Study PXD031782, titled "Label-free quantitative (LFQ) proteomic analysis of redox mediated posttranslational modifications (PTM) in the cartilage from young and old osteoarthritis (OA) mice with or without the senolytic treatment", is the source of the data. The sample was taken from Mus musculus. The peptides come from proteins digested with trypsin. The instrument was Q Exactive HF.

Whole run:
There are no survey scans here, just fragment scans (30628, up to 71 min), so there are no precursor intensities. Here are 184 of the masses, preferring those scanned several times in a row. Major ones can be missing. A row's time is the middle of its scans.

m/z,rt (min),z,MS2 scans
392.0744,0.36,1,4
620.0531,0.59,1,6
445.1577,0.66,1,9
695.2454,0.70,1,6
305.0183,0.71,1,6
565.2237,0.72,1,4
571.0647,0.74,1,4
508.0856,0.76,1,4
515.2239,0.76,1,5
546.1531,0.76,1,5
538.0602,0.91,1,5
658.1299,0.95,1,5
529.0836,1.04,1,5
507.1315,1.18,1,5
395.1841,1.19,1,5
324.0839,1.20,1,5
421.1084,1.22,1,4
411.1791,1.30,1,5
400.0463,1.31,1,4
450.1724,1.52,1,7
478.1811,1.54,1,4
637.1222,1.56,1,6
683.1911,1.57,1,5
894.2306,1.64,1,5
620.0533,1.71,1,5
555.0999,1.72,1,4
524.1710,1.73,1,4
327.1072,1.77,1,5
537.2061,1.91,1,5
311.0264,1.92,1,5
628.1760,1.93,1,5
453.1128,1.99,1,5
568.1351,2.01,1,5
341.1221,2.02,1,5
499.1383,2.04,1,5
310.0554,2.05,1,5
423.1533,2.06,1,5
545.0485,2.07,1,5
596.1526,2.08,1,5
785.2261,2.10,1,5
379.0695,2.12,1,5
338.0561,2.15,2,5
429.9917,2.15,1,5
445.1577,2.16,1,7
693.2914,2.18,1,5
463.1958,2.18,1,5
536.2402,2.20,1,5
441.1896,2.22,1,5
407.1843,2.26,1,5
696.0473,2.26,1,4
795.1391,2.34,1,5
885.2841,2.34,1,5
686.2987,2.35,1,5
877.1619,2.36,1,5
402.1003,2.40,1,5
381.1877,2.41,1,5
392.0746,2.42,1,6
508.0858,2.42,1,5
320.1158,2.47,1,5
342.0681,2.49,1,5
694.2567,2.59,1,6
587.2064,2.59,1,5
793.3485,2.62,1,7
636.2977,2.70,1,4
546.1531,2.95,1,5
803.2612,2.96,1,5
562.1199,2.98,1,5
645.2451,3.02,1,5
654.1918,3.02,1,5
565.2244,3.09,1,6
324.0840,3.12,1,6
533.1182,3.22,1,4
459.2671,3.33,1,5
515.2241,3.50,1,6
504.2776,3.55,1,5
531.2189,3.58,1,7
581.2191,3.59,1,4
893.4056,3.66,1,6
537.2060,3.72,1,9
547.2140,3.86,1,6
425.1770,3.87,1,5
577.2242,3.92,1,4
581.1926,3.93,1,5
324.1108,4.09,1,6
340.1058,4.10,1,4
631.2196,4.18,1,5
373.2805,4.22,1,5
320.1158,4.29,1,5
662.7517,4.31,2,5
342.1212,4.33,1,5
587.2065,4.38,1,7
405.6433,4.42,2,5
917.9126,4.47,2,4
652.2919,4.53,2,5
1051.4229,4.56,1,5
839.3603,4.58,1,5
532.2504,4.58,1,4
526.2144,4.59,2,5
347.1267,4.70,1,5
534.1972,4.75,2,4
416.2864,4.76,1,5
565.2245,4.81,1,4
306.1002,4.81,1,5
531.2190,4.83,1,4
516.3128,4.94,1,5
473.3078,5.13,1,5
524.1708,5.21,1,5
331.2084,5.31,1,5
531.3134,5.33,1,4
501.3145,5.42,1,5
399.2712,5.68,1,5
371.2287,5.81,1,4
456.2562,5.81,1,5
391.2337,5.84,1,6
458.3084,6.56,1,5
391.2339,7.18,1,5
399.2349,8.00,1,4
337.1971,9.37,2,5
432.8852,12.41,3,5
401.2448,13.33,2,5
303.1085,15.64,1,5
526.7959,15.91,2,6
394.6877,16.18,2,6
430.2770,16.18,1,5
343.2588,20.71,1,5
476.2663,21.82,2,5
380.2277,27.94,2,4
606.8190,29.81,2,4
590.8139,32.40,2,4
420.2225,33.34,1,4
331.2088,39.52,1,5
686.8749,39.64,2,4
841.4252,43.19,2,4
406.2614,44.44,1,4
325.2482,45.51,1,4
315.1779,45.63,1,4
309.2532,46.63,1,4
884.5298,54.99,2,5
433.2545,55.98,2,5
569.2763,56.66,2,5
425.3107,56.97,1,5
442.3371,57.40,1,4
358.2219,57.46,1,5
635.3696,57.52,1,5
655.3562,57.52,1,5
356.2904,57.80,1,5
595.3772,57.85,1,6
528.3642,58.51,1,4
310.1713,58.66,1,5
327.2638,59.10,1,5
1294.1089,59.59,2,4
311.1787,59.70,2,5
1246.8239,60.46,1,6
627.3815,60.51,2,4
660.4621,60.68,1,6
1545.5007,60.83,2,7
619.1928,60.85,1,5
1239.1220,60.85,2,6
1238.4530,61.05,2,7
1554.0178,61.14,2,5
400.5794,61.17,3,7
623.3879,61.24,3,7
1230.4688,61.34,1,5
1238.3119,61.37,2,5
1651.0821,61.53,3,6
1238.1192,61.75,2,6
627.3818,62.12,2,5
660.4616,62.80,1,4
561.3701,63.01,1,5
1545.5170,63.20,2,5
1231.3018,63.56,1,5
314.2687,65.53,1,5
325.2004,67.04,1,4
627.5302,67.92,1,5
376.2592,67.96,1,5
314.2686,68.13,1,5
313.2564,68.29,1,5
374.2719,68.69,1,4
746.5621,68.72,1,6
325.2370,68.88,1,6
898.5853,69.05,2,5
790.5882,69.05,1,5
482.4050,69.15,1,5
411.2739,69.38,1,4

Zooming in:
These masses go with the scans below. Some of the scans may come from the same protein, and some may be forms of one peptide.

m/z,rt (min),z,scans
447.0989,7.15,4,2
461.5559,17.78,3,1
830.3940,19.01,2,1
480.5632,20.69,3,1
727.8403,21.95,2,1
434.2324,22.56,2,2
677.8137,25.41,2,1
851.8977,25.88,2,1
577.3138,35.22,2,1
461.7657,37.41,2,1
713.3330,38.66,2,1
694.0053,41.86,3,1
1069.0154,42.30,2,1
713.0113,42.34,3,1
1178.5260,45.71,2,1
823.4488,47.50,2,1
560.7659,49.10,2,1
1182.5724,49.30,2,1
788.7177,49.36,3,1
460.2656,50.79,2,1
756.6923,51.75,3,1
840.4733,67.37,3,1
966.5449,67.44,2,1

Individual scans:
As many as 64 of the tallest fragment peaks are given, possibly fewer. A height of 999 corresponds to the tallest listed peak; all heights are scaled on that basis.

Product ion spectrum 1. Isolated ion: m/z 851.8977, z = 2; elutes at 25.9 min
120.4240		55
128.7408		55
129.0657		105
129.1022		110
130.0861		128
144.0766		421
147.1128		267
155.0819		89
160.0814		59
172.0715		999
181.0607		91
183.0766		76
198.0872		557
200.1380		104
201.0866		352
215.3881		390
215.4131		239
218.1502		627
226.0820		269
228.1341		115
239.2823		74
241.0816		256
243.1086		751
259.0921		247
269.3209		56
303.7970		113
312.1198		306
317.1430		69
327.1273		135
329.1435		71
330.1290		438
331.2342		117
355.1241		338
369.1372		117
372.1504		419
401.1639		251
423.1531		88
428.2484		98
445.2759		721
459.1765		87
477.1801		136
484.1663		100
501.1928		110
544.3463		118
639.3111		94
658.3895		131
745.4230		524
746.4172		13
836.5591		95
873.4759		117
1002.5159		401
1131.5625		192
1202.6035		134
Identified fragments: 129.1022: y1-H2O; 130.0861: y1-NH3; 144.0766: a1; 147.1128: y1; 172.0715: b1; 183.0766: internal-AE-H2O; 200.1380: y2-H2O; 201.0866: internal-AE; 218.1502: y2; 226.0820: b2-NH3; 228.1341: internal-NL; 241.0816: internal-EE-H2O; 243.1086: b2; 259.0921: internal-EE; 312.1198: internal-AEE-H2O; 330.1290: internal-AEE; 331.2342: y3; 355.1241: b3-NH3; 372.1504: b3; 401.1639: internal-AEEA; 428.2484: y4-NH3; 445.2759: y4; 484.1663: b4-NH3; 501.1928: b4; 544.3463: y5; 658.3895: y6; 745.4230: y7; 873.4759: y8; 1002.5159: y9; 1131.5625: y10; 1202.6035: y11
Suggested sequence: (+43.01)-QAEEAEEQSNVNLAK
How sure: 90%
Source protein: Myosin-4 (Myh4, Q5SX39) (or a close relative)

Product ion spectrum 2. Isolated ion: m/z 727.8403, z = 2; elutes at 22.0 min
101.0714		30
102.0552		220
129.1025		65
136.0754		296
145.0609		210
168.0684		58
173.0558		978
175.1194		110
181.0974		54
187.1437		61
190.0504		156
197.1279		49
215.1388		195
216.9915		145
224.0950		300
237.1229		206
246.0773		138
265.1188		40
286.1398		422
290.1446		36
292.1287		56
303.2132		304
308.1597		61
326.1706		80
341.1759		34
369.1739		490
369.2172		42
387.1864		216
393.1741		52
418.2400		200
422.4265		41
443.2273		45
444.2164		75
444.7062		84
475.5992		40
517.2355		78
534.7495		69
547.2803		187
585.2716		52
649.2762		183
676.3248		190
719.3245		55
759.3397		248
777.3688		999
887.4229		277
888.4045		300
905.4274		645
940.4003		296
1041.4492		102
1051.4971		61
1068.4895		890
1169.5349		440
Identified fragments: 101.0714: imm. Q; 102.0552: imm. E; 129.1025: y1-H2O; 136.0754: imm. Y; 145.0609: a1; 173.0558: b1; 187.1437: internal-LT-CO; 197.1279: internal-LT-H2O; 215.1388: internal-LT; 237.1229: internal-TY-CO; 265.1188: internal-TY; 286.1398: b2; 292.1287: internal-YQ; 303.2132: y2; 369.1739: b3-H2O; 387.1864: b3; 393.1741: internal-TYQ; 418.2400: y3; 444.2164: y7-H2O 2+; 444.7062: y7-NH3 2+; 534.7495: y8 2+; 547.2803: y4; 585.2716: y9 2+; 676.3248: y5; 719.3245: p-NH3 2+; 777.3688: y6; 887.4229: y7-H2O; 888.4045: y7-NH3; 905.4274: y7; 1068.4895: y8; 1169.5349: y9
Suggested sequence: (+43.01)-ELTYQTEEDRK
How sure: 90%
Source protein: Myosin-4 (Myh4, Q5SX39) (or a close relative)

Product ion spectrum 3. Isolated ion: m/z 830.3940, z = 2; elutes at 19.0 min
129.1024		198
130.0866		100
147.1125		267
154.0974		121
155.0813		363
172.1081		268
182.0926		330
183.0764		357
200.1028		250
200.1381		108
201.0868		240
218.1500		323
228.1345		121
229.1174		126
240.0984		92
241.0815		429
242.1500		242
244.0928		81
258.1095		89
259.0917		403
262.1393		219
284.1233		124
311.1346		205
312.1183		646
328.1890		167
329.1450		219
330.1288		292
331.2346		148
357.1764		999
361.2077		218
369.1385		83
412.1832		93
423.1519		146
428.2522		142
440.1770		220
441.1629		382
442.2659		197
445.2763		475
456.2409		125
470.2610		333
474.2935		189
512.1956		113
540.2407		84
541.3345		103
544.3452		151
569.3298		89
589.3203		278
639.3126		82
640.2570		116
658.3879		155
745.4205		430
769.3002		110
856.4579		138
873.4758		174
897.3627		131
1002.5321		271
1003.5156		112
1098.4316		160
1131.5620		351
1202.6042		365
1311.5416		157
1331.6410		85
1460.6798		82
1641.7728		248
Relative to scan 1, this peptide measures about 43.01 Da lighter. Shared peaks include that scan's y3, y4, y5, y6, y7, y8, y10 and y11. Moved by the same mass: that scan's b2 to 200.1028, b3 to 329.1450.
Identified fragments: 129.1024: y1-H2O; 130.0866: y1-NH3; 147.1125: y1; 172.1081: a2; 182.0926: b2-H2O; 183.0764: b2-NH3; 200.1028: b2; 200.1381: y2-H2O; 201.0868: internal-AE; 218.1500: y2; 228.1345: internal-NL; 240.0984: internal-EQ-H2O; 241.0815: internal-EE-H2O; 258.1095: internal-EQ; 259.0917: internal-EE; 311.1346: b3-H2O; 312.1183: b3-NH3; 329.1450: b3; 330.1288: internal-AEE; 331.2346: y3; 428.2522: y4-NH3; 440.1770: b4-H2O; 441.1629: b4-NH3; 445.2763: y4; 512.1956: b5-NH3; 544.3452: y5; 640.2570: b6-H2O; 658.3879: y6; 745.4205: y7; 769.3002: b7-H2O; 856.4579: y8-NH3; 873.4758: y8; 897.3627: b8-H2O; 1098.4316: b10-H2O; 1131.5620: y10; 1202.6042: y11; 1311.5416: b12-H2O; 1331.6410: y12; 1460.6798: y13
Suggested sequence: QAEEAEEQSNVNLAK
How sure: 99%
Source protein: Myosin-4 (Myh4, Q5SX39) (or a close relative)

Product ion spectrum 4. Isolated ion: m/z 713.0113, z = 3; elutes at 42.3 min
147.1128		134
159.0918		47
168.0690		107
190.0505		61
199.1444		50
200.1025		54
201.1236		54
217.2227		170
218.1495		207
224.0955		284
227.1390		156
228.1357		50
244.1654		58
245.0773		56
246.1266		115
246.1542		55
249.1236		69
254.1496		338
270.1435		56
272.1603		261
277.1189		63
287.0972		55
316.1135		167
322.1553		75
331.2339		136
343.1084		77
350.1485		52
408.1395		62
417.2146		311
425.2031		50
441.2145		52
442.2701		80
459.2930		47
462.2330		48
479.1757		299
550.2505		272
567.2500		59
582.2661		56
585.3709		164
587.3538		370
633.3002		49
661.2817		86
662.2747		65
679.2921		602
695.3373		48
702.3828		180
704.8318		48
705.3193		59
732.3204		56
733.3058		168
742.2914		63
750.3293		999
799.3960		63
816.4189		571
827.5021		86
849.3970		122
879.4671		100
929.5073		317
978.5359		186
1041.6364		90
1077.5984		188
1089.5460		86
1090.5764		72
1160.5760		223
Identified fragments: 147.1128: y1; 200.1025: internal-QA; 201.1236: y2-NH3; 218.1495: y2; 228.1357: internal-VQ; 244.1654: a2; 245.0773: internal-DE; 254.1496: b2-H2O; 272.1603: b2; 287.0972: internal-NDG; 316.1135: internal-DEA; 331.2339: y3; 408.1395: internal-YDE; 417.2146: b3-H2O; 442.2701: y4-NH3; 459.2930: y4; 479.1757: internal-YDEA; 550.2505: b4; 587.3538: y6; 661.2817: b5-H2O; 679.2921: b5; 702.3828: y7; 732.3204: b6-H2O; 750.3293: b6; 799.3960: y8-NH3; 816.4189: y8; 849.3970: b7; 929.5073: y9; 1089.5460: y10; 1160.5760: y11
Suggested sequence: (+57.02)-LTYDEAVQAC(+57.02)LNDGAQIAK
How sure: 75%
Source protein: Hyaluronan and proteoglycan link protein 1 (Hapln1, Q9QUP5), if the peptide is right

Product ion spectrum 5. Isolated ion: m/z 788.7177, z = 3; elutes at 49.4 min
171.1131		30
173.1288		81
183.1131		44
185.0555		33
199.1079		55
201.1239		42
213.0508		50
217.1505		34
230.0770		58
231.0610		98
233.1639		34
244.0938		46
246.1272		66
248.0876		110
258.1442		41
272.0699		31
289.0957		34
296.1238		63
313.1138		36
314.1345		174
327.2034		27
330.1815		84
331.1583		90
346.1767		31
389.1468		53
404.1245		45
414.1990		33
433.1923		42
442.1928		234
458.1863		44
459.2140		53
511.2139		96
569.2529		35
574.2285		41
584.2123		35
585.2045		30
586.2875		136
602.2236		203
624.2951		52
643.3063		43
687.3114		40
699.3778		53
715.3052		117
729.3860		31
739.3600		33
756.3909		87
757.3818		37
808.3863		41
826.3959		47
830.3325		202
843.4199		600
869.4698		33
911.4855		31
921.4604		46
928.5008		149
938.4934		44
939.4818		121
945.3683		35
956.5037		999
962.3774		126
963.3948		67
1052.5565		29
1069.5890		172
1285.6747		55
Identified fragments: 171.1131: internal-LG; 173.1288: a2; 183.1131: b2-H2O; 199.1079: internal-PT; 201.1239: b2; 230.0770: y2-H2O; 231.0610: y2-NH3; 244.0938: internal-DQ; 248.0876: y2; 258.1442: b3; 289.0957: internal-QC(+57.02); 296.1238: internal-PTD-H2O; 314.1345: internal-PTD; 389.1468: internal-C(+57.02)ID; 404.1245: internal-DQC(+57.02); 442.1928: internal-PTDQ; 458.1863: internal-DDNI; 602.2236: internal-PTDQC(+57.02); 715.3052: internal-PTDQC(+57.02)I; 826.3959: b8-NH3; 843.4199: b8; 938.4934: b9-H2O; 939.4818: b9-NH3; 945.3683: y8-NH3; 956.5037: b9; 1052.5565: b10-NH3; 1069.5890: b10; 1285.6747: b12-H2O
Suggested sequence: SLGLKDDNIIFSVPTDQC(+57.02)IDN
How sure: 90%
Source protein: Neutrophil gelatinase-associated lipocalin (Lcn2, P11672)

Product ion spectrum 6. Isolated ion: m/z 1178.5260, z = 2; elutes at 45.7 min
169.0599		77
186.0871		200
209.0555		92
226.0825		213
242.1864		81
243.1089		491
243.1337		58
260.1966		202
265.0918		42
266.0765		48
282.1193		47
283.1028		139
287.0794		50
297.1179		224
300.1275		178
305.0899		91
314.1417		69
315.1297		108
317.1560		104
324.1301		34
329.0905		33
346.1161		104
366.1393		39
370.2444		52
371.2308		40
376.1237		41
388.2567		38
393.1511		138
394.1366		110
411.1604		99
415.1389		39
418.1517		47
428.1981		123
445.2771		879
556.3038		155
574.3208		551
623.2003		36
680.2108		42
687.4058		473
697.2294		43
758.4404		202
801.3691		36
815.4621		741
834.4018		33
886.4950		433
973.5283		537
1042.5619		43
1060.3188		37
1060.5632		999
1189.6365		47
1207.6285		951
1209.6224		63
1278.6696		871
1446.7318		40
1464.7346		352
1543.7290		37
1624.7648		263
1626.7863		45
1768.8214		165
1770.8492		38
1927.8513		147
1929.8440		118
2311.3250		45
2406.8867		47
Identified fragments: 186.0871: internal-QG; 226.0825: b2-NH3; 242.1864: y2-H2O; 243.1089: b2; 243.1337: internal-LE; 260.1966: y2; 282.1193: b3-H2O; 283.1028: b3-NH3; 287.0794: internal-C(+57.02)GS-H2O; 297.1179: internal-EGQ-H2O; 300.1275: b3; 305.0899: internal-C(+57.02)GS; 315.1297: internal-EGQ; 346.1161: internal-GQC(+57.02); 370.2444: y3-H2O; 371.2308: y3-NH3; 388.2567: y3; 411.1604: b4-NH3; 418.1517: internal-C(+57.02)WA; 445.2771: y4; 556.3038: y5-H2O; 574.3208: y5; 687.4058: y6; 758.4404: y7; 815.4621: y8; 886.4950: y9; 973.5283: y10; 1042.5619: y11-H2O; 1060.5632: y11; 1189.6365: y12-H2O; 1207.6285: y12; 1278.6696: y13; 1446.7318: y14-H2O; 1464.7346: y14; 1624.7648: y15; 1768.8214: y17
Suggested sequence: NQGQC(+57.02)GSC(+57.02)WAFSSAGALEGQLK
How sure: 99%
Source protein: Cathepsin K (Ctsk, P55097)

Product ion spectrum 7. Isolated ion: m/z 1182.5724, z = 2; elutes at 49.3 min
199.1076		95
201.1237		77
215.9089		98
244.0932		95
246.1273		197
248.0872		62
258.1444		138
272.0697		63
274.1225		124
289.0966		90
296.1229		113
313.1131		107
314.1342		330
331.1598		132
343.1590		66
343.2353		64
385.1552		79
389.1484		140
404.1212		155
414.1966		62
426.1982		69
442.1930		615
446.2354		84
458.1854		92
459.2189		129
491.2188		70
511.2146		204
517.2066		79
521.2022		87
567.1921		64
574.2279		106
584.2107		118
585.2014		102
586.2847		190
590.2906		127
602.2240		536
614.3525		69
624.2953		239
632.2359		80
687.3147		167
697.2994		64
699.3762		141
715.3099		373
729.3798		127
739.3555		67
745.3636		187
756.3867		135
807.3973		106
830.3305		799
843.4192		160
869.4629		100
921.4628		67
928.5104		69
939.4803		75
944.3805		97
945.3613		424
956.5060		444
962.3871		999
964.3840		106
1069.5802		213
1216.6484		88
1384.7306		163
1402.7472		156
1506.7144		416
Same neutral mass as scan 5, in a different charge state and at about the same time. The peaks in common include that scan's b2, b3, b8, b9, b10 and y2.
Identified fragments: 201.1237: b2; 248.0872: y2; 258.1444: b3; 296.1229: internal-PTD-H2O; 314.1342: internal-PTD; 343.1590: y3-H2O; 389.1484: internal-C(+57.02)ID; 404.1212: internal-DQC(+57.02); 442.1930: internal-PTDQ; 458.1854: internal-DDNI; 517.2066: internal-DQC(+57.02)I; 521.2022: y4; 602.2240: internal-PTDQC(+57.02); 614.3525: b6; 632.2359: y5-NH3; 715.3099: internal-PTDQC(+57.02)I; 729.3798: b7; 843.4192: b8; 928.5104: a9; 939.4803: b9-NH3; 944.3805: y8-H2O; 945.3613: y8-NH3; 956.5060: b9; 962.3871: y8; 1069.5802: b10; 1216.6484: b11; 1384.7306: b13-H2O; 1402.7472: b13
Suggested sequence: SLGLKDDNIIFSVPTDQC(+57.02)IDN
How sure: 99%
Source protein: Neutrophil gelatinase-associated lipocalin (Lcn2, P11672)

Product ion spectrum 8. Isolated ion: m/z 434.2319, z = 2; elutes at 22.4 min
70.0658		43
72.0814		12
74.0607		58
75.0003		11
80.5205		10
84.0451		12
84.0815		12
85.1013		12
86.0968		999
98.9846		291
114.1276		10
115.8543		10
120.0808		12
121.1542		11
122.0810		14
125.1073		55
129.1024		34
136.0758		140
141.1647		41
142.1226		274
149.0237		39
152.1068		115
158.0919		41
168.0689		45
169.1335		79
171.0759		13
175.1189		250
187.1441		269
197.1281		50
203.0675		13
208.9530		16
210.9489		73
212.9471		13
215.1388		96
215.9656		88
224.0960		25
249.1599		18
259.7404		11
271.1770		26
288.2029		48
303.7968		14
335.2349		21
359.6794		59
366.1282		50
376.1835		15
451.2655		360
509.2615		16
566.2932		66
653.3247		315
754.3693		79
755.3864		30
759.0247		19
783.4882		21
Identified fragments: 74.0607: imm. T; 86.0968: imm. L/I; 136.0758: imm. Y; 158.0919: y1-NH3; 175.1189: y1; 187.1441: a2; 197.1281: b2-H2O; 203.0675: internal-SD; 215.1388: b2; 271.1770: y2-NH3; 288.2029: y2; 366.1282: internal-SDY; 451.2655: y3; 566.2932: y4; 653.3247: y5; 754.3693: y6
Suggested sequence: LTSDYLR
How sure: 99%
Source protein: Hyaluronan and proteoglycan link protein 1 (Hapln1, Q9QUP5)

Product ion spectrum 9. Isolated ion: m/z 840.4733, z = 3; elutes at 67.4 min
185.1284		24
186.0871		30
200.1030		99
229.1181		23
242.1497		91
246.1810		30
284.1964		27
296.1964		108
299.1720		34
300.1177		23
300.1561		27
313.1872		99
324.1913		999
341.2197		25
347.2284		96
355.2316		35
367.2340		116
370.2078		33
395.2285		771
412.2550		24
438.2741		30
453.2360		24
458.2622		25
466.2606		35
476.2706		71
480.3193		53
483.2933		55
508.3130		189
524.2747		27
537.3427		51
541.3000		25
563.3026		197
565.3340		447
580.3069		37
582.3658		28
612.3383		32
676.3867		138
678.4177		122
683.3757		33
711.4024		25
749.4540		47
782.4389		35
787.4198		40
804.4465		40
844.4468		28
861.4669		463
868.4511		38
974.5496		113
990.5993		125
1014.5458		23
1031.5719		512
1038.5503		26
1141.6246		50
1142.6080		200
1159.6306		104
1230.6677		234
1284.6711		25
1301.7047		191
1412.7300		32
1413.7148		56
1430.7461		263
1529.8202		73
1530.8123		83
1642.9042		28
Identified fragments: 185.1284: internal-LA; 186.0871: internal-QG; 200.1030: internal-AQ; 229.1181: internal-VE; 242.1497: internal-QL; 246.1810: y2; 284.1964: internal-VLA; 296.1964: a3; 299.1720: internal-QGL; 300.1561: internal-VEA; 313.1872: internal-LAQ; 324.1913: b3; 341.2197: internal-QLV; 347.2284: y3; 355.2316: internal-LALG; 367.2340: a4; 370.2078: internal-GLAQ; 395.2285: b4; 412.2550: internal-AQLV; 458.2622: y4-H2O; 476.2706: y4; 480.3193: a5; 508.3130: b5; 537.3427: a6; 563.3026: y5; 565.3340: b6; 676.3867: y6; 678.4177: b7; 749.4540: b8; 787.4198: y7-NH3; 804.4465: y7; 844.4468: y8-NH3; 861.4669: y8; 974.5496: y9; 990.5993: b10; 1014.5458: y10-NH3; 1031.5719: y10; 1141.6246: y11-H2O; 1142.6080: y11-NH3; 1159.6306: y11; 1230.6677: y12; 1284.6711: y13-NH3; 1301.7047: y13; 1412.7300: y14-H2O; 1413.7148: y14-NH3; 1430.7461: y14; 1529.8202: y15; 1530.8123: y15 isotope; 1642.9042: y16
Suggested sequence: (-17.03)-QVLALGLAQLVEAAQGLGQLSETVK
How sure: 99%
Source protein: Soluble scavenger receptor cysteine-rich domain-containing protein SSC5D (Ssc5d, Q8BV57)

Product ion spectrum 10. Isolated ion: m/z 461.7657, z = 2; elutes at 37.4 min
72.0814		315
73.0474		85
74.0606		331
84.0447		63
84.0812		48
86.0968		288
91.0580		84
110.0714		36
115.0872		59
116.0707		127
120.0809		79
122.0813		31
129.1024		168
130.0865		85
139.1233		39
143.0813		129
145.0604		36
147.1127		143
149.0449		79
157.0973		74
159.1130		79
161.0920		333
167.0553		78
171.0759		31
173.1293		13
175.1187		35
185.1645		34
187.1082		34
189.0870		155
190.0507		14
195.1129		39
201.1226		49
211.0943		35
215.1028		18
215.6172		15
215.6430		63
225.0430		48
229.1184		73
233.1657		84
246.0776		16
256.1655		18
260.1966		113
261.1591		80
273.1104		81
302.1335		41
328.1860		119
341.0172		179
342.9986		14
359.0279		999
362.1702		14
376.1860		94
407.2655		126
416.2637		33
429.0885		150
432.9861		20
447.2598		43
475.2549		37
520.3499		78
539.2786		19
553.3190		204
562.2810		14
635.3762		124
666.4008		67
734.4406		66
Identified fragments: 72.0814: imm. V; 74.0606: a1; 84.0812: imm. K-NH3; 86.0968: imm. L/I; 120.0809: imm. F; 129.1024: y1-H2O; 130.0865: y1-NH3; 147.1127: y1; 161.0920: a2; 171.0759: b2-H2O; 189.0870: b2; 260.1966: y2; 302.1335: internal-SVD; 328.1860: internal-VDI; 376.1860: internal-DIF; 407.2655: y3; 475.2549: internal-VDIF; 520.3499: y4; 635.3762: y5; 734.4406: y6
Suggested sequence: TSVDIFIK
How sure: 99%
Source protein: CD109 antigen (Cd109, Q8R422)

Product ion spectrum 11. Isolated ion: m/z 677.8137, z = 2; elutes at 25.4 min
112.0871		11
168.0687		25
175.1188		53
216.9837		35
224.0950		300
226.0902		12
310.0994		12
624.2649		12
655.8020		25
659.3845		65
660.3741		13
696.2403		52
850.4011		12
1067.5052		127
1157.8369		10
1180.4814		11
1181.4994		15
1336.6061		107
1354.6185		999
Identified fragments: 112.0871: imm. R-NH3; 175.1188: y1; 659.3845: y6; 696.2403: b7; 1067.5052: y10; 1354.6185: p
Suggested sequence: ATDAEADVASLNR plus a sodium ion in place of a proton (+21.982 Da), site not determined
How sure: 40%
Source protein: Tropomyosin alpha-1 chain (Tpm1, P58771) (or a close relative), if the peptide is right

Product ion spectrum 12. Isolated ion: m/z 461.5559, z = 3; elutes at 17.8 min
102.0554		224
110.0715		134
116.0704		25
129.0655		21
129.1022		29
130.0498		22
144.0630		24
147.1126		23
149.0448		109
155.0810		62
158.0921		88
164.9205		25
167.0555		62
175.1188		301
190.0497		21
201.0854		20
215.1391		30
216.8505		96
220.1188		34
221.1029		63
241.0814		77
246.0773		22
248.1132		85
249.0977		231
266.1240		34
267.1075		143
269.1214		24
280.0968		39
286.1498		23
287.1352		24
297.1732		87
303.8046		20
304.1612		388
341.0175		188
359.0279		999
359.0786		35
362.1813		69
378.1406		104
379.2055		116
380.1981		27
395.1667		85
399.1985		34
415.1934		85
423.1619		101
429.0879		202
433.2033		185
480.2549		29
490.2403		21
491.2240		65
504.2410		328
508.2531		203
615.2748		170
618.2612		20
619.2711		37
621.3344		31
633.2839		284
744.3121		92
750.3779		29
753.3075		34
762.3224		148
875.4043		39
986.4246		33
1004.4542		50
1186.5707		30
Identified fragments: 102.0554: imm. E; 110.0715: imm. H; 158.0921: y1-NH3; 175.1188: y1; 201.0854: internal-EA; 249.0977: internal-HE-H2O; 266.1240: internal-QH; 267.1075: internal-HE; 286.1498: y2-H2O; 287.1352: y2-NH3; 304.1612: y2; 362.1813: b3-NH3; 379.2055: b3; 395.1667: internal-QHE; 415.1934: y3-H2O; 433.2033: y3; 480.2549: a4; 490.2403: b4-H2O; 491.2240: b4-NH3; 504.2410: y4; 508.2531: b4; 615.2748: y5-H2O; 621.3344: b5; 633.2839: y5; 744.3121: y6-H2O; 750.3779: b6; 762.3224: y6; 875.4043: y7; 1004.4542: y8
Suggested sequence: IQHELEEAEER
How sure: 50%
Other possibilities: LQHELEEAEER (50%)
Leucine and isoleucine cannot be told apart here.
Source protein: Myosin-4 (Myh4, Q5SX39) (or a close relative)

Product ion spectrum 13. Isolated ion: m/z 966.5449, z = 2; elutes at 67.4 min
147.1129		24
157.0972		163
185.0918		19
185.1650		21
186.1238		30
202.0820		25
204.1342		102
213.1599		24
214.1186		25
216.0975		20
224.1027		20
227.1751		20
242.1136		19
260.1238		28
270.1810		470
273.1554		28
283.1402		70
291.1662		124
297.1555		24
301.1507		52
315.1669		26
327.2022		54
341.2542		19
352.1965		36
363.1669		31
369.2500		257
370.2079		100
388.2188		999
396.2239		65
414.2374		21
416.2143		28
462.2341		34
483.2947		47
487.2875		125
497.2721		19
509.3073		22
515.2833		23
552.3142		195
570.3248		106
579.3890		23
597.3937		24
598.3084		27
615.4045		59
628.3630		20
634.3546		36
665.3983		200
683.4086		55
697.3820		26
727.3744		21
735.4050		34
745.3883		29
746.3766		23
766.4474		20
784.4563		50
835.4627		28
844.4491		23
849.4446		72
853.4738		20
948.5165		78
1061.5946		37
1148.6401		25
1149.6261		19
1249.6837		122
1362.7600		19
Identified fragments: 147.1129: y1; 157.0972: b1; 185.0918: internal-PS; 185.1650: internal-LV-CO; 186.1238: y2-H2O; 202.0820: internal-NS; 204.1342: y2; 213.1599: internal-LV; 214.1186: internal-VN; 216.0975: internal-NT; 224.1027: internal-PSG-H2O; 242.1136: internal-PSG; 270.1810: b2; 273.1554: y3-H2O; 283.1402: internal-VNS-H2O; 291.1662: y3; 297.1555: internal-NSI-H2O; 301.1507: internal-VNS; 315.1669: internal-NSI; 327.2022: internal-LVN; 341.2542: a3; 363.1669: internal-NTF; 369.2500: b3; 370.2079: y4-H2O; 388.2188: y4; 414.2374: internal-LVNS; 416.2143: internal-NSIT; 462.2341: internal-VNTF; 483.2947: b4; 487.2875: y5; 552.3142: b5-H2O; 570.3248: b5; 634.3546: y6; 665.3983: b6-H2O; 683.4086: b6; 735.4050: y7; 766.4474: b7-H2O; 784.4563: b7; 849.4446: y8; 853.4738: b8-H2O; 948.5165: y9; 1061.5946: y10; 1148.6401: y11; 1249.6837: y12; 1362.7600: y13
Suggested sequence: (+43.01)-ILVNSITSLVNTFVPSGK
How sure: 90%
Source protein: Acid ceramidase (Asah1, Q9WV54)

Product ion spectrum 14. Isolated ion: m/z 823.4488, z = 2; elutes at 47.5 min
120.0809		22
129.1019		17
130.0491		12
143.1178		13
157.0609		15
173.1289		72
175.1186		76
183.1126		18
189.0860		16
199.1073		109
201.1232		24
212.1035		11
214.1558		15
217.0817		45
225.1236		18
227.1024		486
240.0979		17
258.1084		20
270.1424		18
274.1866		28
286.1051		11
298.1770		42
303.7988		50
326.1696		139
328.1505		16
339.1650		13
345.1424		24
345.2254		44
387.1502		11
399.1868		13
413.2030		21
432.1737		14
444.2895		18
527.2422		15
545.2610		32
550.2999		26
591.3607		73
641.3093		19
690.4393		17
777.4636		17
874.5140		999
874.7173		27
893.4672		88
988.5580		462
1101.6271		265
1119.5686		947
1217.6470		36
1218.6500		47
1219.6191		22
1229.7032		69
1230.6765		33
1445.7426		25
Identified fragments: 120.0809: imm. F; 173.1289: a2; 175.1186: y1; 183.1126: b2-H2O; 189.0860: internal-SE-CO; 201.1232: b2; 212.1035: internal-NP; 217.0817: internal-SE; 240.0979: internal-EQ-H2O; 258.1084: internal-EQ; 270.1424: b3-H2O; 345.1424: internal-SEQ; 345.2254: y3; 399.1868: b4-H2O; 432.1737: internal-SSEQ; 444.2895: y4; 527.2422: b5-H2O; 545.2610: b5; 591.3607: y5; 641.3093: b6-NH3; 690.4393: y6; 777.4636: y7; 874.5140: y8; 988.5580: y9; 1101.6271: y10; 1229.7032: y11
Suggested sequence: LSSEQLNPSVFVGLR
How sure: 99%
Source protein: Transcobalamin-2 (Tcn2, O88968)
Probably co-isolated: SLPEVPETIEFEVR (2+), giving 274.1866: y2; 298.1770: b3; 550.2999: y4; 893.4672: y7; 1119.5686: y9

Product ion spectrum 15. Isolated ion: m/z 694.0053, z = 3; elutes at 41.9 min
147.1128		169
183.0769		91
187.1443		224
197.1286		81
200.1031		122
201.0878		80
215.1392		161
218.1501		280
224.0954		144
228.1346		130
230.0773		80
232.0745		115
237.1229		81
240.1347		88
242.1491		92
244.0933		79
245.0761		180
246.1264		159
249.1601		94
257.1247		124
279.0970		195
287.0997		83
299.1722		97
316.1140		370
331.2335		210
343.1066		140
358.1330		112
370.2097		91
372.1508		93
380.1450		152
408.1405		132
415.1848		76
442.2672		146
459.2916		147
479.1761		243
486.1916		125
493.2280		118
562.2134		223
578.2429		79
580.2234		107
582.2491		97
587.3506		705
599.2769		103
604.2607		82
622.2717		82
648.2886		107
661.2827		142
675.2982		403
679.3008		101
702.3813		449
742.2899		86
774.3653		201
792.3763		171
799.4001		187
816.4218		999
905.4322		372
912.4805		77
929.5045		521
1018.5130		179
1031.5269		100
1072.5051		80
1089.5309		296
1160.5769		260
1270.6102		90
Identified fragments: 147.1128: y1; 183.0769: internal-EA-H2O; 187.1443: a2; 197.1286: b2-H2O; 200.1031: internal-QA; 201.0878: internal-EA; 215.1392: b2; 218.1501: y2; 228.1346: internal-VQ; 230.0773: internal-ND; 232.0745: internal-AC(+57.02); 242.1491: internal-QI; 244.0933: internal-DGA; 245.0761: internal-DE; 257.1247: internal-GAQ; 279.0970: internal-YD; 287.0997: internal-NDG; 299.1722: internal-AVQ; 316.1140: internal-DEA; 331.2335: y3; 358.1330: internal-NDGA; 370.2097: internal-AVQA; 372.1508: internal-DGAQ; 380.1450: internal-TYD; 408.1405: internal-YDE; 415.1848: internal-DEAV; 442.2672: y4-NH3; 459.2916: y4; 479.1761: internal-YDEA; 493.2280: b4; 587.3506: y6; 604.2607: b5-H2O; 622.2717: b5; 675.2982: b6-H2O; 702.3813: y7; 774.3653: b7-H2O; 792.3763: b7; 799.4001: y8-NH3; 816.4218: y8; 912.4805: y9-NH3; 929.5045: y9; 1072.5051: y10-NH3; 1089.5309: y10; 1160.5769: y11; 1270.6102: y12-H2O
Suggested sequence: LTYDEAVQAC(+57.02)LNDGAQIAK
How sure: 99%
Source protein: Hyaluronan and proteoglycan link protein 1 (Hapln1, Q9QUP5)

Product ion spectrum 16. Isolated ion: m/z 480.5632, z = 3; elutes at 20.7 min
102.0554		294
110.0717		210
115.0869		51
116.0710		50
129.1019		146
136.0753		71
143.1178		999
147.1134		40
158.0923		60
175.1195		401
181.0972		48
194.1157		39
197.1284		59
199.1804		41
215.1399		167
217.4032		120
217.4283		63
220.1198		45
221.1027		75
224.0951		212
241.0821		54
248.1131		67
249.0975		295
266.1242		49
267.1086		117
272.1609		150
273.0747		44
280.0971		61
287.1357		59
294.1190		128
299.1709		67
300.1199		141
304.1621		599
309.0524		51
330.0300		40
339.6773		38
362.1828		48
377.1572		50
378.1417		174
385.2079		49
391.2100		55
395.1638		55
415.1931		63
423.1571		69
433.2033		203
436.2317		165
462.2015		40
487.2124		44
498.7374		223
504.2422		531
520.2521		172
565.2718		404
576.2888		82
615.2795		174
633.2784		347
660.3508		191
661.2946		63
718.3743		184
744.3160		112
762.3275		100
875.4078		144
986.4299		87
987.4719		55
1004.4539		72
Identified fragments: 102.0554: imm. E; 110.0717: imm. H; 143.1178: a1; 158.0923: y1-NH3; 175.1195: y1; 249.0975: internal-HE-H2O; 266.1242: internal-QH; 267.1086: internal-HE; 287.1357: y2-NH3; 299.1709: b2; 304.1621: y2; 339.6773: b5 2+; 377.1572: internal-QHE-H2O; 395.1638: internal-QHE; 415.1931: y3-H2O; 433.2033: y3; 436.2317: b3; 487.2124: y4-NH3; 504.2422: y4; 565.2718: b4; 615.2795: y5-H2O; 633.2784: y5; 660.3508: b5-H2O; 744.3160: y6-H2O; 762.3275: y6; 875.4078: y7; 986.4299: y8-H2O; 1004.4539: y8
Suggested sequence: (+57.02)-IQHELEEAEER
How sure: 35%
Other possibilities: (+57.02)-LQHELEEAEER (35%)
Leucine and isoleucine cannot be told apart here.
Source protein: Myosin-4 (Myh4, Q5SX39) (or a close relative), if the peptide is right

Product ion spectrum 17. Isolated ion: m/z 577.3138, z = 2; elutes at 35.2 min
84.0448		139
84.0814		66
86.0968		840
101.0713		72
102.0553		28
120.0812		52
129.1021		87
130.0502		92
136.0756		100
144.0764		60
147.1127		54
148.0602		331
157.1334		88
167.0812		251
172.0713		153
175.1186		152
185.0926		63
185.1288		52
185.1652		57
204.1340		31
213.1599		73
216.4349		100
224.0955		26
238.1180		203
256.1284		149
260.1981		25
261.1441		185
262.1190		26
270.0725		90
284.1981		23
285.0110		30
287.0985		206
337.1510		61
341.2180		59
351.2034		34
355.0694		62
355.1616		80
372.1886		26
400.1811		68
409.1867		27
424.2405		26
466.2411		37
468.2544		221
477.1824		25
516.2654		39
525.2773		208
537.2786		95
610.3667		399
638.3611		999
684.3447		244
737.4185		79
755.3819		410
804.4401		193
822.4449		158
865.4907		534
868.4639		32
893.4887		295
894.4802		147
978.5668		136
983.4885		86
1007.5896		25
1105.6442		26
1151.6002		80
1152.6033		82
Identified fragments: 84.0448: imm. E-H2O; 86.0968: imm. L/I; 102.0553: imm. E; 130.0502: y1-H2O; 148.0602: y1; 157.1334: internal-AL-CO; 167.0812: internal-PS-H2O; 185.0926: internal-PS; 185.1288: internal-AL; 238.1180: internal-PSA-H2O; 256.1284: internal-PSA; 261.1441: y2; 468.2544: b4; 516.2654: y5; 525.2773: b5; 610.3667: a6; 638.3611: b6; 804.4401: b8-H2O; 822.4449: b8; 865.4907: a9; 893.4887: b9
Suggested sequence: RVPDGLPSALE
How sure: 99%
Source protein: Fibromodulin (Fmod, P50608)

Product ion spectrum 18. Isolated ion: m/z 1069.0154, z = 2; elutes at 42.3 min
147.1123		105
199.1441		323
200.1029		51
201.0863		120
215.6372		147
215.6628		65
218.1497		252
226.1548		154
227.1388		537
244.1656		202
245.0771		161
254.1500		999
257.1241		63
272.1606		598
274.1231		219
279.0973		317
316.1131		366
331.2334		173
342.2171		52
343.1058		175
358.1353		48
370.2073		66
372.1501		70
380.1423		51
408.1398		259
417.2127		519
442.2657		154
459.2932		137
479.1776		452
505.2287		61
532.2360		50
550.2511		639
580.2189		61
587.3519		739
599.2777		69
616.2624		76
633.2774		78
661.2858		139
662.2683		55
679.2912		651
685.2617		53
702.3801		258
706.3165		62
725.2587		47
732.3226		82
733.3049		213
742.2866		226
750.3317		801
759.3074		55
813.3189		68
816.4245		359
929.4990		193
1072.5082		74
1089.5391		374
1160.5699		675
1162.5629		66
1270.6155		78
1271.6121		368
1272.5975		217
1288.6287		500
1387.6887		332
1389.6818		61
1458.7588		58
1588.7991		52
Relative to scan 15, the neutral mass is about 57.02 Da heavier. The peaks in common include that scan's y3, y4, y6, y7, y8, y9, y10 and y11. Shifted by that mass: scan 15's b2 to 272.1606, b4 to 550.2511, b5 to 679.2912.
Identified fragments: 147.1123: y1; 200.1029: internal-QA; 201.0863: internal-EA; 218.1497: y2; 244.1656: a2; 245.0771: internal-DE; 254.1500: b2-H2O; 257.1241: internal-GAQ; 272.1606: b2; 274.1231: internal-C(+57.02)L; 279.0973: internal-YD; 316.1131: internal-DEA; 331.2334: y3; 358.1353: internal-NDGA; 370.2073: internal-AVQA; 372.1501: internal-DGAQ; 380.1423: internal-TYD; 408.1398: internal-YDE; 417.2127: b3-H2O; 442.2657: y4-NH3; 459.2932: y4; 479.1776: internal-YDEA; 532.2360: b4-H2O; 550.2511: b4; 587.3519: y6; 661.2858: b5-H2O; 679.2912: b5; 702.3801: y7; 732.3226: b6-H2O; 750.3317: b6; 816.4245: y8; 929.4990: y9; 1072.5082: y10-NH3; 1089.5391: y10; 1160.5699: y11; 1270.6155: y12-H2O; 1271.6121: y12-NH3; 1288.6287: y12; 1387.6887: y13; 1458.7588: y14
Suggested sequence: (+57.02)-LTYDEAVQAC(+57.02)LNDGAQIAK
How sure: 65%
Source protein: Hyaluronan and proteoglycan link protein 1 (Hapln1, Q9QUP5), if the peptide is right

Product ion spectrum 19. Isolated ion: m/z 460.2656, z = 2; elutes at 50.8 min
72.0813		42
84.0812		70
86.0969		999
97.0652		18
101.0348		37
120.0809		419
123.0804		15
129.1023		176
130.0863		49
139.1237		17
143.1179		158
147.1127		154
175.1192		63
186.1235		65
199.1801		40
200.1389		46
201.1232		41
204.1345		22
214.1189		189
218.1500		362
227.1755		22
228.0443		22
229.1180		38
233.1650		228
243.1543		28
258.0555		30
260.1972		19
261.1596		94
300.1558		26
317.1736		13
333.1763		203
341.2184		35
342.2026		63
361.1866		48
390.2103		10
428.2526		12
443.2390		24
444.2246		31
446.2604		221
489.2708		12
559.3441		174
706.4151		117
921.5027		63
Identified fragments: 84.0812: imm. K-NH3; 86.0969: imm. L/I; 101.0348: b1; 120.0809: imm. F; 129.1023: y1-H2O; 130.0863: y1-NH3; 147.1127: y1; 186.1235: a2; 199.1801: internal-II-CO; 200.1389: y2-H2O; 201.1232: y2-NH3; 214.1189: b2; 218.1500: y2; 227.1755: internal-II; 229.1180: internal-ID; 233.1650: internal-LF-CO; 261.1596: internal-LF; 300.1558: internal-IDA; 333.1763: y3; 342.2026: internal-IID; 361.1866: b3; 428.2526: y4-H2O; 446.2604: y4; 489.2708: internal-FIID; 559.3441: y5; 706.4151: y6
Suggested sequence: (+43.01)-GLFIIDAK
How sure: 90%
Source protein: Peroxiredoxin-2 (Prdx2, Q61171)

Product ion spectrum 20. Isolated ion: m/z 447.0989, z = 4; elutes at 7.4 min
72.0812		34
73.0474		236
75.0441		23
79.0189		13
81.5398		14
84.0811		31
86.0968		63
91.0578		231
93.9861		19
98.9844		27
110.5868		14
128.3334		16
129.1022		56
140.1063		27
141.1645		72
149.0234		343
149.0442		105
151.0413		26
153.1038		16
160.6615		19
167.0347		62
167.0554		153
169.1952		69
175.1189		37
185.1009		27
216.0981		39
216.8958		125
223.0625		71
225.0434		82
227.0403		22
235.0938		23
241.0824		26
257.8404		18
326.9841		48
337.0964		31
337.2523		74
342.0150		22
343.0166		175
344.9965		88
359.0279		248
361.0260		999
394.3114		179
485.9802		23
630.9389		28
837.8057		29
Identified fragments: nothing assigned
Suggested sequence: not identified

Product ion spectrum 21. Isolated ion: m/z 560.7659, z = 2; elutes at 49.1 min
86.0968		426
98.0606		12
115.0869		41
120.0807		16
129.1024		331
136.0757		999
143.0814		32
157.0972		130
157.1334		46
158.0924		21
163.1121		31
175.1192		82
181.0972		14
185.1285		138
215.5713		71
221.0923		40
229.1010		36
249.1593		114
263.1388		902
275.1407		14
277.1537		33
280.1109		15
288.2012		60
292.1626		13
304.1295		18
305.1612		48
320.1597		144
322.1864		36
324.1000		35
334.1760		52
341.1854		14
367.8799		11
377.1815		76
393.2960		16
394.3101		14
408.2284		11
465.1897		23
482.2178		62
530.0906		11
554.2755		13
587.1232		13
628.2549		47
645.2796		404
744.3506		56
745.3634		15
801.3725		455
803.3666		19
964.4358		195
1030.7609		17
Identified fragments: 86.0968: imm. L/I; 120.0807: imm. F; 129.1024: a1; 136.0757: imm. Y; 157.0972: b1; 158.0924: y1-NH3; 175.1192: y1; 221.0923: internal-YG; 263.1388: internal-VY; 292.1626: a2; 305.1612: y2-NH3; 320.1597: b2; 322.1864: y2; 324.1000: internal-YC(+57.02); 377.1815: b3; 465.1897: y3-NH3; 482.2178: y3; 628.2549: y4-NH3; 645.2796: y4; 744.3506: y5; 801.3725: y6; 964.4358: y7
Suggested sequence: (+43.01)-LYGVYC(+57.02)FR
How sure: 90%
Source protein: Hyaluronan and proteoglycan link protein 1 (Hapln1, Q9QUP5)

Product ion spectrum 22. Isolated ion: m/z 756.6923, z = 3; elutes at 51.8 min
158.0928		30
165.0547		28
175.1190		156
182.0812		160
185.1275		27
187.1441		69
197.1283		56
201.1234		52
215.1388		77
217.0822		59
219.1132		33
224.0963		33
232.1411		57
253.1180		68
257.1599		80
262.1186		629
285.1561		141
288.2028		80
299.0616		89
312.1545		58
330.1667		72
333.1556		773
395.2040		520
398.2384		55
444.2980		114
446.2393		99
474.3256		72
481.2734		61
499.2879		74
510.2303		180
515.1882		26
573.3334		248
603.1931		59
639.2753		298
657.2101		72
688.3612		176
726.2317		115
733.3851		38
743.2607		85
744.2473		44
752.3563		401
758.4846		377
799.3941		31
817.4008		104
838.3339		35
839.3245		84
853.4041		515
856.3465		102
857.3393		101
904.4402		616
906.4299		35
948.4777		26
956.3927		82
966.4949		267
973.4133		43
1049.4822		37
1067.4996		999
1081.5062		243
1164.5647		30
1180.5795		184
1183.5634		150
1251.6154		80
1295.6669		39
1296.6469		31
Identified fragments: 158.0928: y1-NH3; 175.1190: y1; 232.1411: y2; 312.1545: internal-ITD-H2O; 330.1667: internal-ITD; 395.2040: y3; 510.2303: y4; 603.1931: b6; 639.2753: y5; 657.2101: b7-NH3; 743.2607: b8-H2O; 744.2473: b8-NH3; 752.3563: y6; 853.4041: y7; 856.3465: b9-H2O; 857.3393: b9-NH3; 948.4777: y8-H2O; 956.3927: b10-NH3; 966.4949: y8; 973.4133: b10; 1081.5062: y9; 1164.5647: y10-H2O; 1295.6669: y11
Suggested sequence: (+57.02)-GGSDNDASLVITDLTLEDYGR
How sure: 40%
Other possibilities: GGSD(+57.02)NDASLVITDLTLEDYGR (5%); GGSDND(+57.02)ASLVITDLTLEDYGR (5%)
Localization is not certain.
Source protein: Hyaluronan and proteoglycan link protein 1 (Hapln1, Q9QUP5), if the peptide is right

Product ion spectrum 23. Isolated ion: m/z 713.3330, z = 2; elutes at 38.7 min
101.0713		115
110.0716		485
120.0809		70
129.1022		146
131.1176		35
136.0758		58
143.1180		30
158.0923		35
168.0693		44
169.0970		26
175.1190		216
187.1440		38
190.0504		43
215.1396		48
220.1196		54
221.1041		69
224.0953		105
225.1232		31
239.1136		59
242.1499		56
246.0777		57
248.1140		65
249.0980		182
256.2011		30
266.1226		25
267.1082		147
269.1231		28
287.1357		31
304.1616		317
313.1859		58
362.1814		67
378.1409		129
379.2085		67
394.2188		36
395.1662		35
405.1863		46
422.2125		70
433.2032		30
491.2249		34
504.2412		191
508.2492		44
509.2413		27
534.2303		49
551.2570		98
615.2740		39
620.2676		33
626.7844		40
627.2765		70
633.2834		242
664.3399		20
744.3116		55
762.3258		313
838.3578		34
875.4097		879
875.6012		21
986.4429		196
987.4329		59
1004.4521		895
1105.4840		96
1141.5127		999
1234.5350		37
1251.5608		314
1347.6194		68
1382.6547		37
Identified fragments: 101.0713: imm. Q; 110.0716: imm. H; 129.1022: a1; 158.0923: y1-NH3; 175.1190: y1; 239.1136: internal-HE-CO; 249.0980: internal-HE-H2O; 266.1226: internal-QH; 267.1082: internal-HE; 287.1357: y2-NH3; 304.1616: y2; 394.2188: a3; 395.1662: internal-QHE; 405.1863: b3-NH3; 422.2125: b3; 433.2032: y3; 504.2412: y4; 508.2492: internal-QHEL; 534.2303: b4-NH3; 551.2570: b4; 615.2740: y5-H2O; 633.2834: y5; 664.3399: b5; 744.3116: y6-H2O; 762.3258: y6; 875.4097: y7; 986.4429: y8-H2O; 987.4329: y8-NH3; 1004.4521: y8; 1105.4840: b9-NH3; 1141.5127: y9
Suggested sequence: (+43.01)-IQHELEEAEER
How sure: 45%
Other possibilities: (+43.01)-LQHELEEAEER (45%)
Leucine and isoleucine cannot be told apart here.
Source protein: Myosin-4 (Myh4, Q5SX39) (or a close relative)

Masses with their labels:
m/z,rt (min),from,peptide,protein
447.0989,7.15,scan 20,unknown,-
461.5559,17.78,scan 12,IQHELEEAEER (I or L uncertain),Myh4 (or a close relative)
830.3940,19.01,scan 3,QAEEAEEQSNVNLAK,Myh4 (or a close relative)
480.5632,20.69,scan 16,(+57.02)-IQHELEEAEER (only a guess),"Myh4 (or a close relative), if the peptide is right"
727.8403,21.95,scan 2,(+43.01)-ELTYQTEEDRK,Myh4 (or a close relative)
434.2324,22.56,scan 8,LTSDYLR,Hapln1
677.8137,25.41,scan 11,ATDAEADVASLNR + a sodium ion in place of a proton (+21.982 Da) (site open) (only a guess),"Tpm1 (or a close relative), if the peptide is right"
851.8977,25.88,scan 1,(+43.01)-QAEEAEEQSNVNLAK,Myh4 (or a close relative)
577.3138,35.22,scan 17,RVPDGLPSALE,Fmod
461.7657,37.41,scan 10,TSVDIFIK,Cd109
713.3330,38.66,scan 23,(+43.01)-IQHELEEAEER (I or L uncertain),Myh4 (or a close relative)
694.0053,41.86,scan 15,LTYDEAVQAC(+57.02)LNDGAQIAK,Hapln1
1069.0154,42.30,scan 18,(+57.02)-LTYDEAVQAC(+57.02)LNDGAQIAK (uncertain),"Hapln1, if the peptide is right"
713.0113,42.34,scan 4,(+57.02)-LTYDEAVQAC(+57.02)LNDGAQIAK (uncertain),"Hapln1, if the peptide is right"
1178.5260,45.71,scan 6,NQGQC(+57.02)GSC(+57.02)WAFSSAGALEGQLK,Ctsk
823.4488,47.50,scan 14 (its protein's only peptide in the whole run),LSSEQLNPSVFVGLR,Tcn2 (rests on one peptide)
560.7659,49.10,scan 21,(+43.01)-LYGVYC(+57.02)FR,Hapln1
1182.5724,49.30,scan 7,SLGLKDDNIIFSVPTDQC(+57.02)IDN,Lcn2
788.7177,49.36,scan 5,SLGLKDDNIIFSVPTDQC(+57.02)IDN,Lcn2
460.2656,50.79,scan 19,(+43.01)-GLFIIDAK,Prdx2
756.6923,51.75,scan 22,(+57.02)-GGSDNDASLVITDLTLEDYGR (only a guess),"Hapln1, if the peptide is right"
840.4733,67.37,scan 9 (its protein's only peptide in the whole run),(-17.03)-QVLALGLAQLVEAAQGLGQLSETVK,Ssc5d (rests on one peptide)
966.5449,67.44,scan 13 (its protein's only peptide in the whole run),(+43.01)-ILVNSITSLVNTFVPSGK,Asah1 (rests on one peptide)

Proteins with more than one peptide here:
- Scans 1, 2, 3, 12 and 23: 3 peptides of Myosin-4 (Myh4, Q5SX39). These scans cover residues 1853-1863, 1885-1899 and 1903-1913 of its 1939 residues. Each could also come from a close relative. Scan 16 may belong here too.
- Scans 8, 15 and 21: 3 peptides of Hyaluronan and proteoglycan link protein 1 (Hapln1, Q9QUP5). These scans cover residues 86-92, 272-290 and 346-353 of its 356 residues. Scans 4, 18 and 22 may belong here too.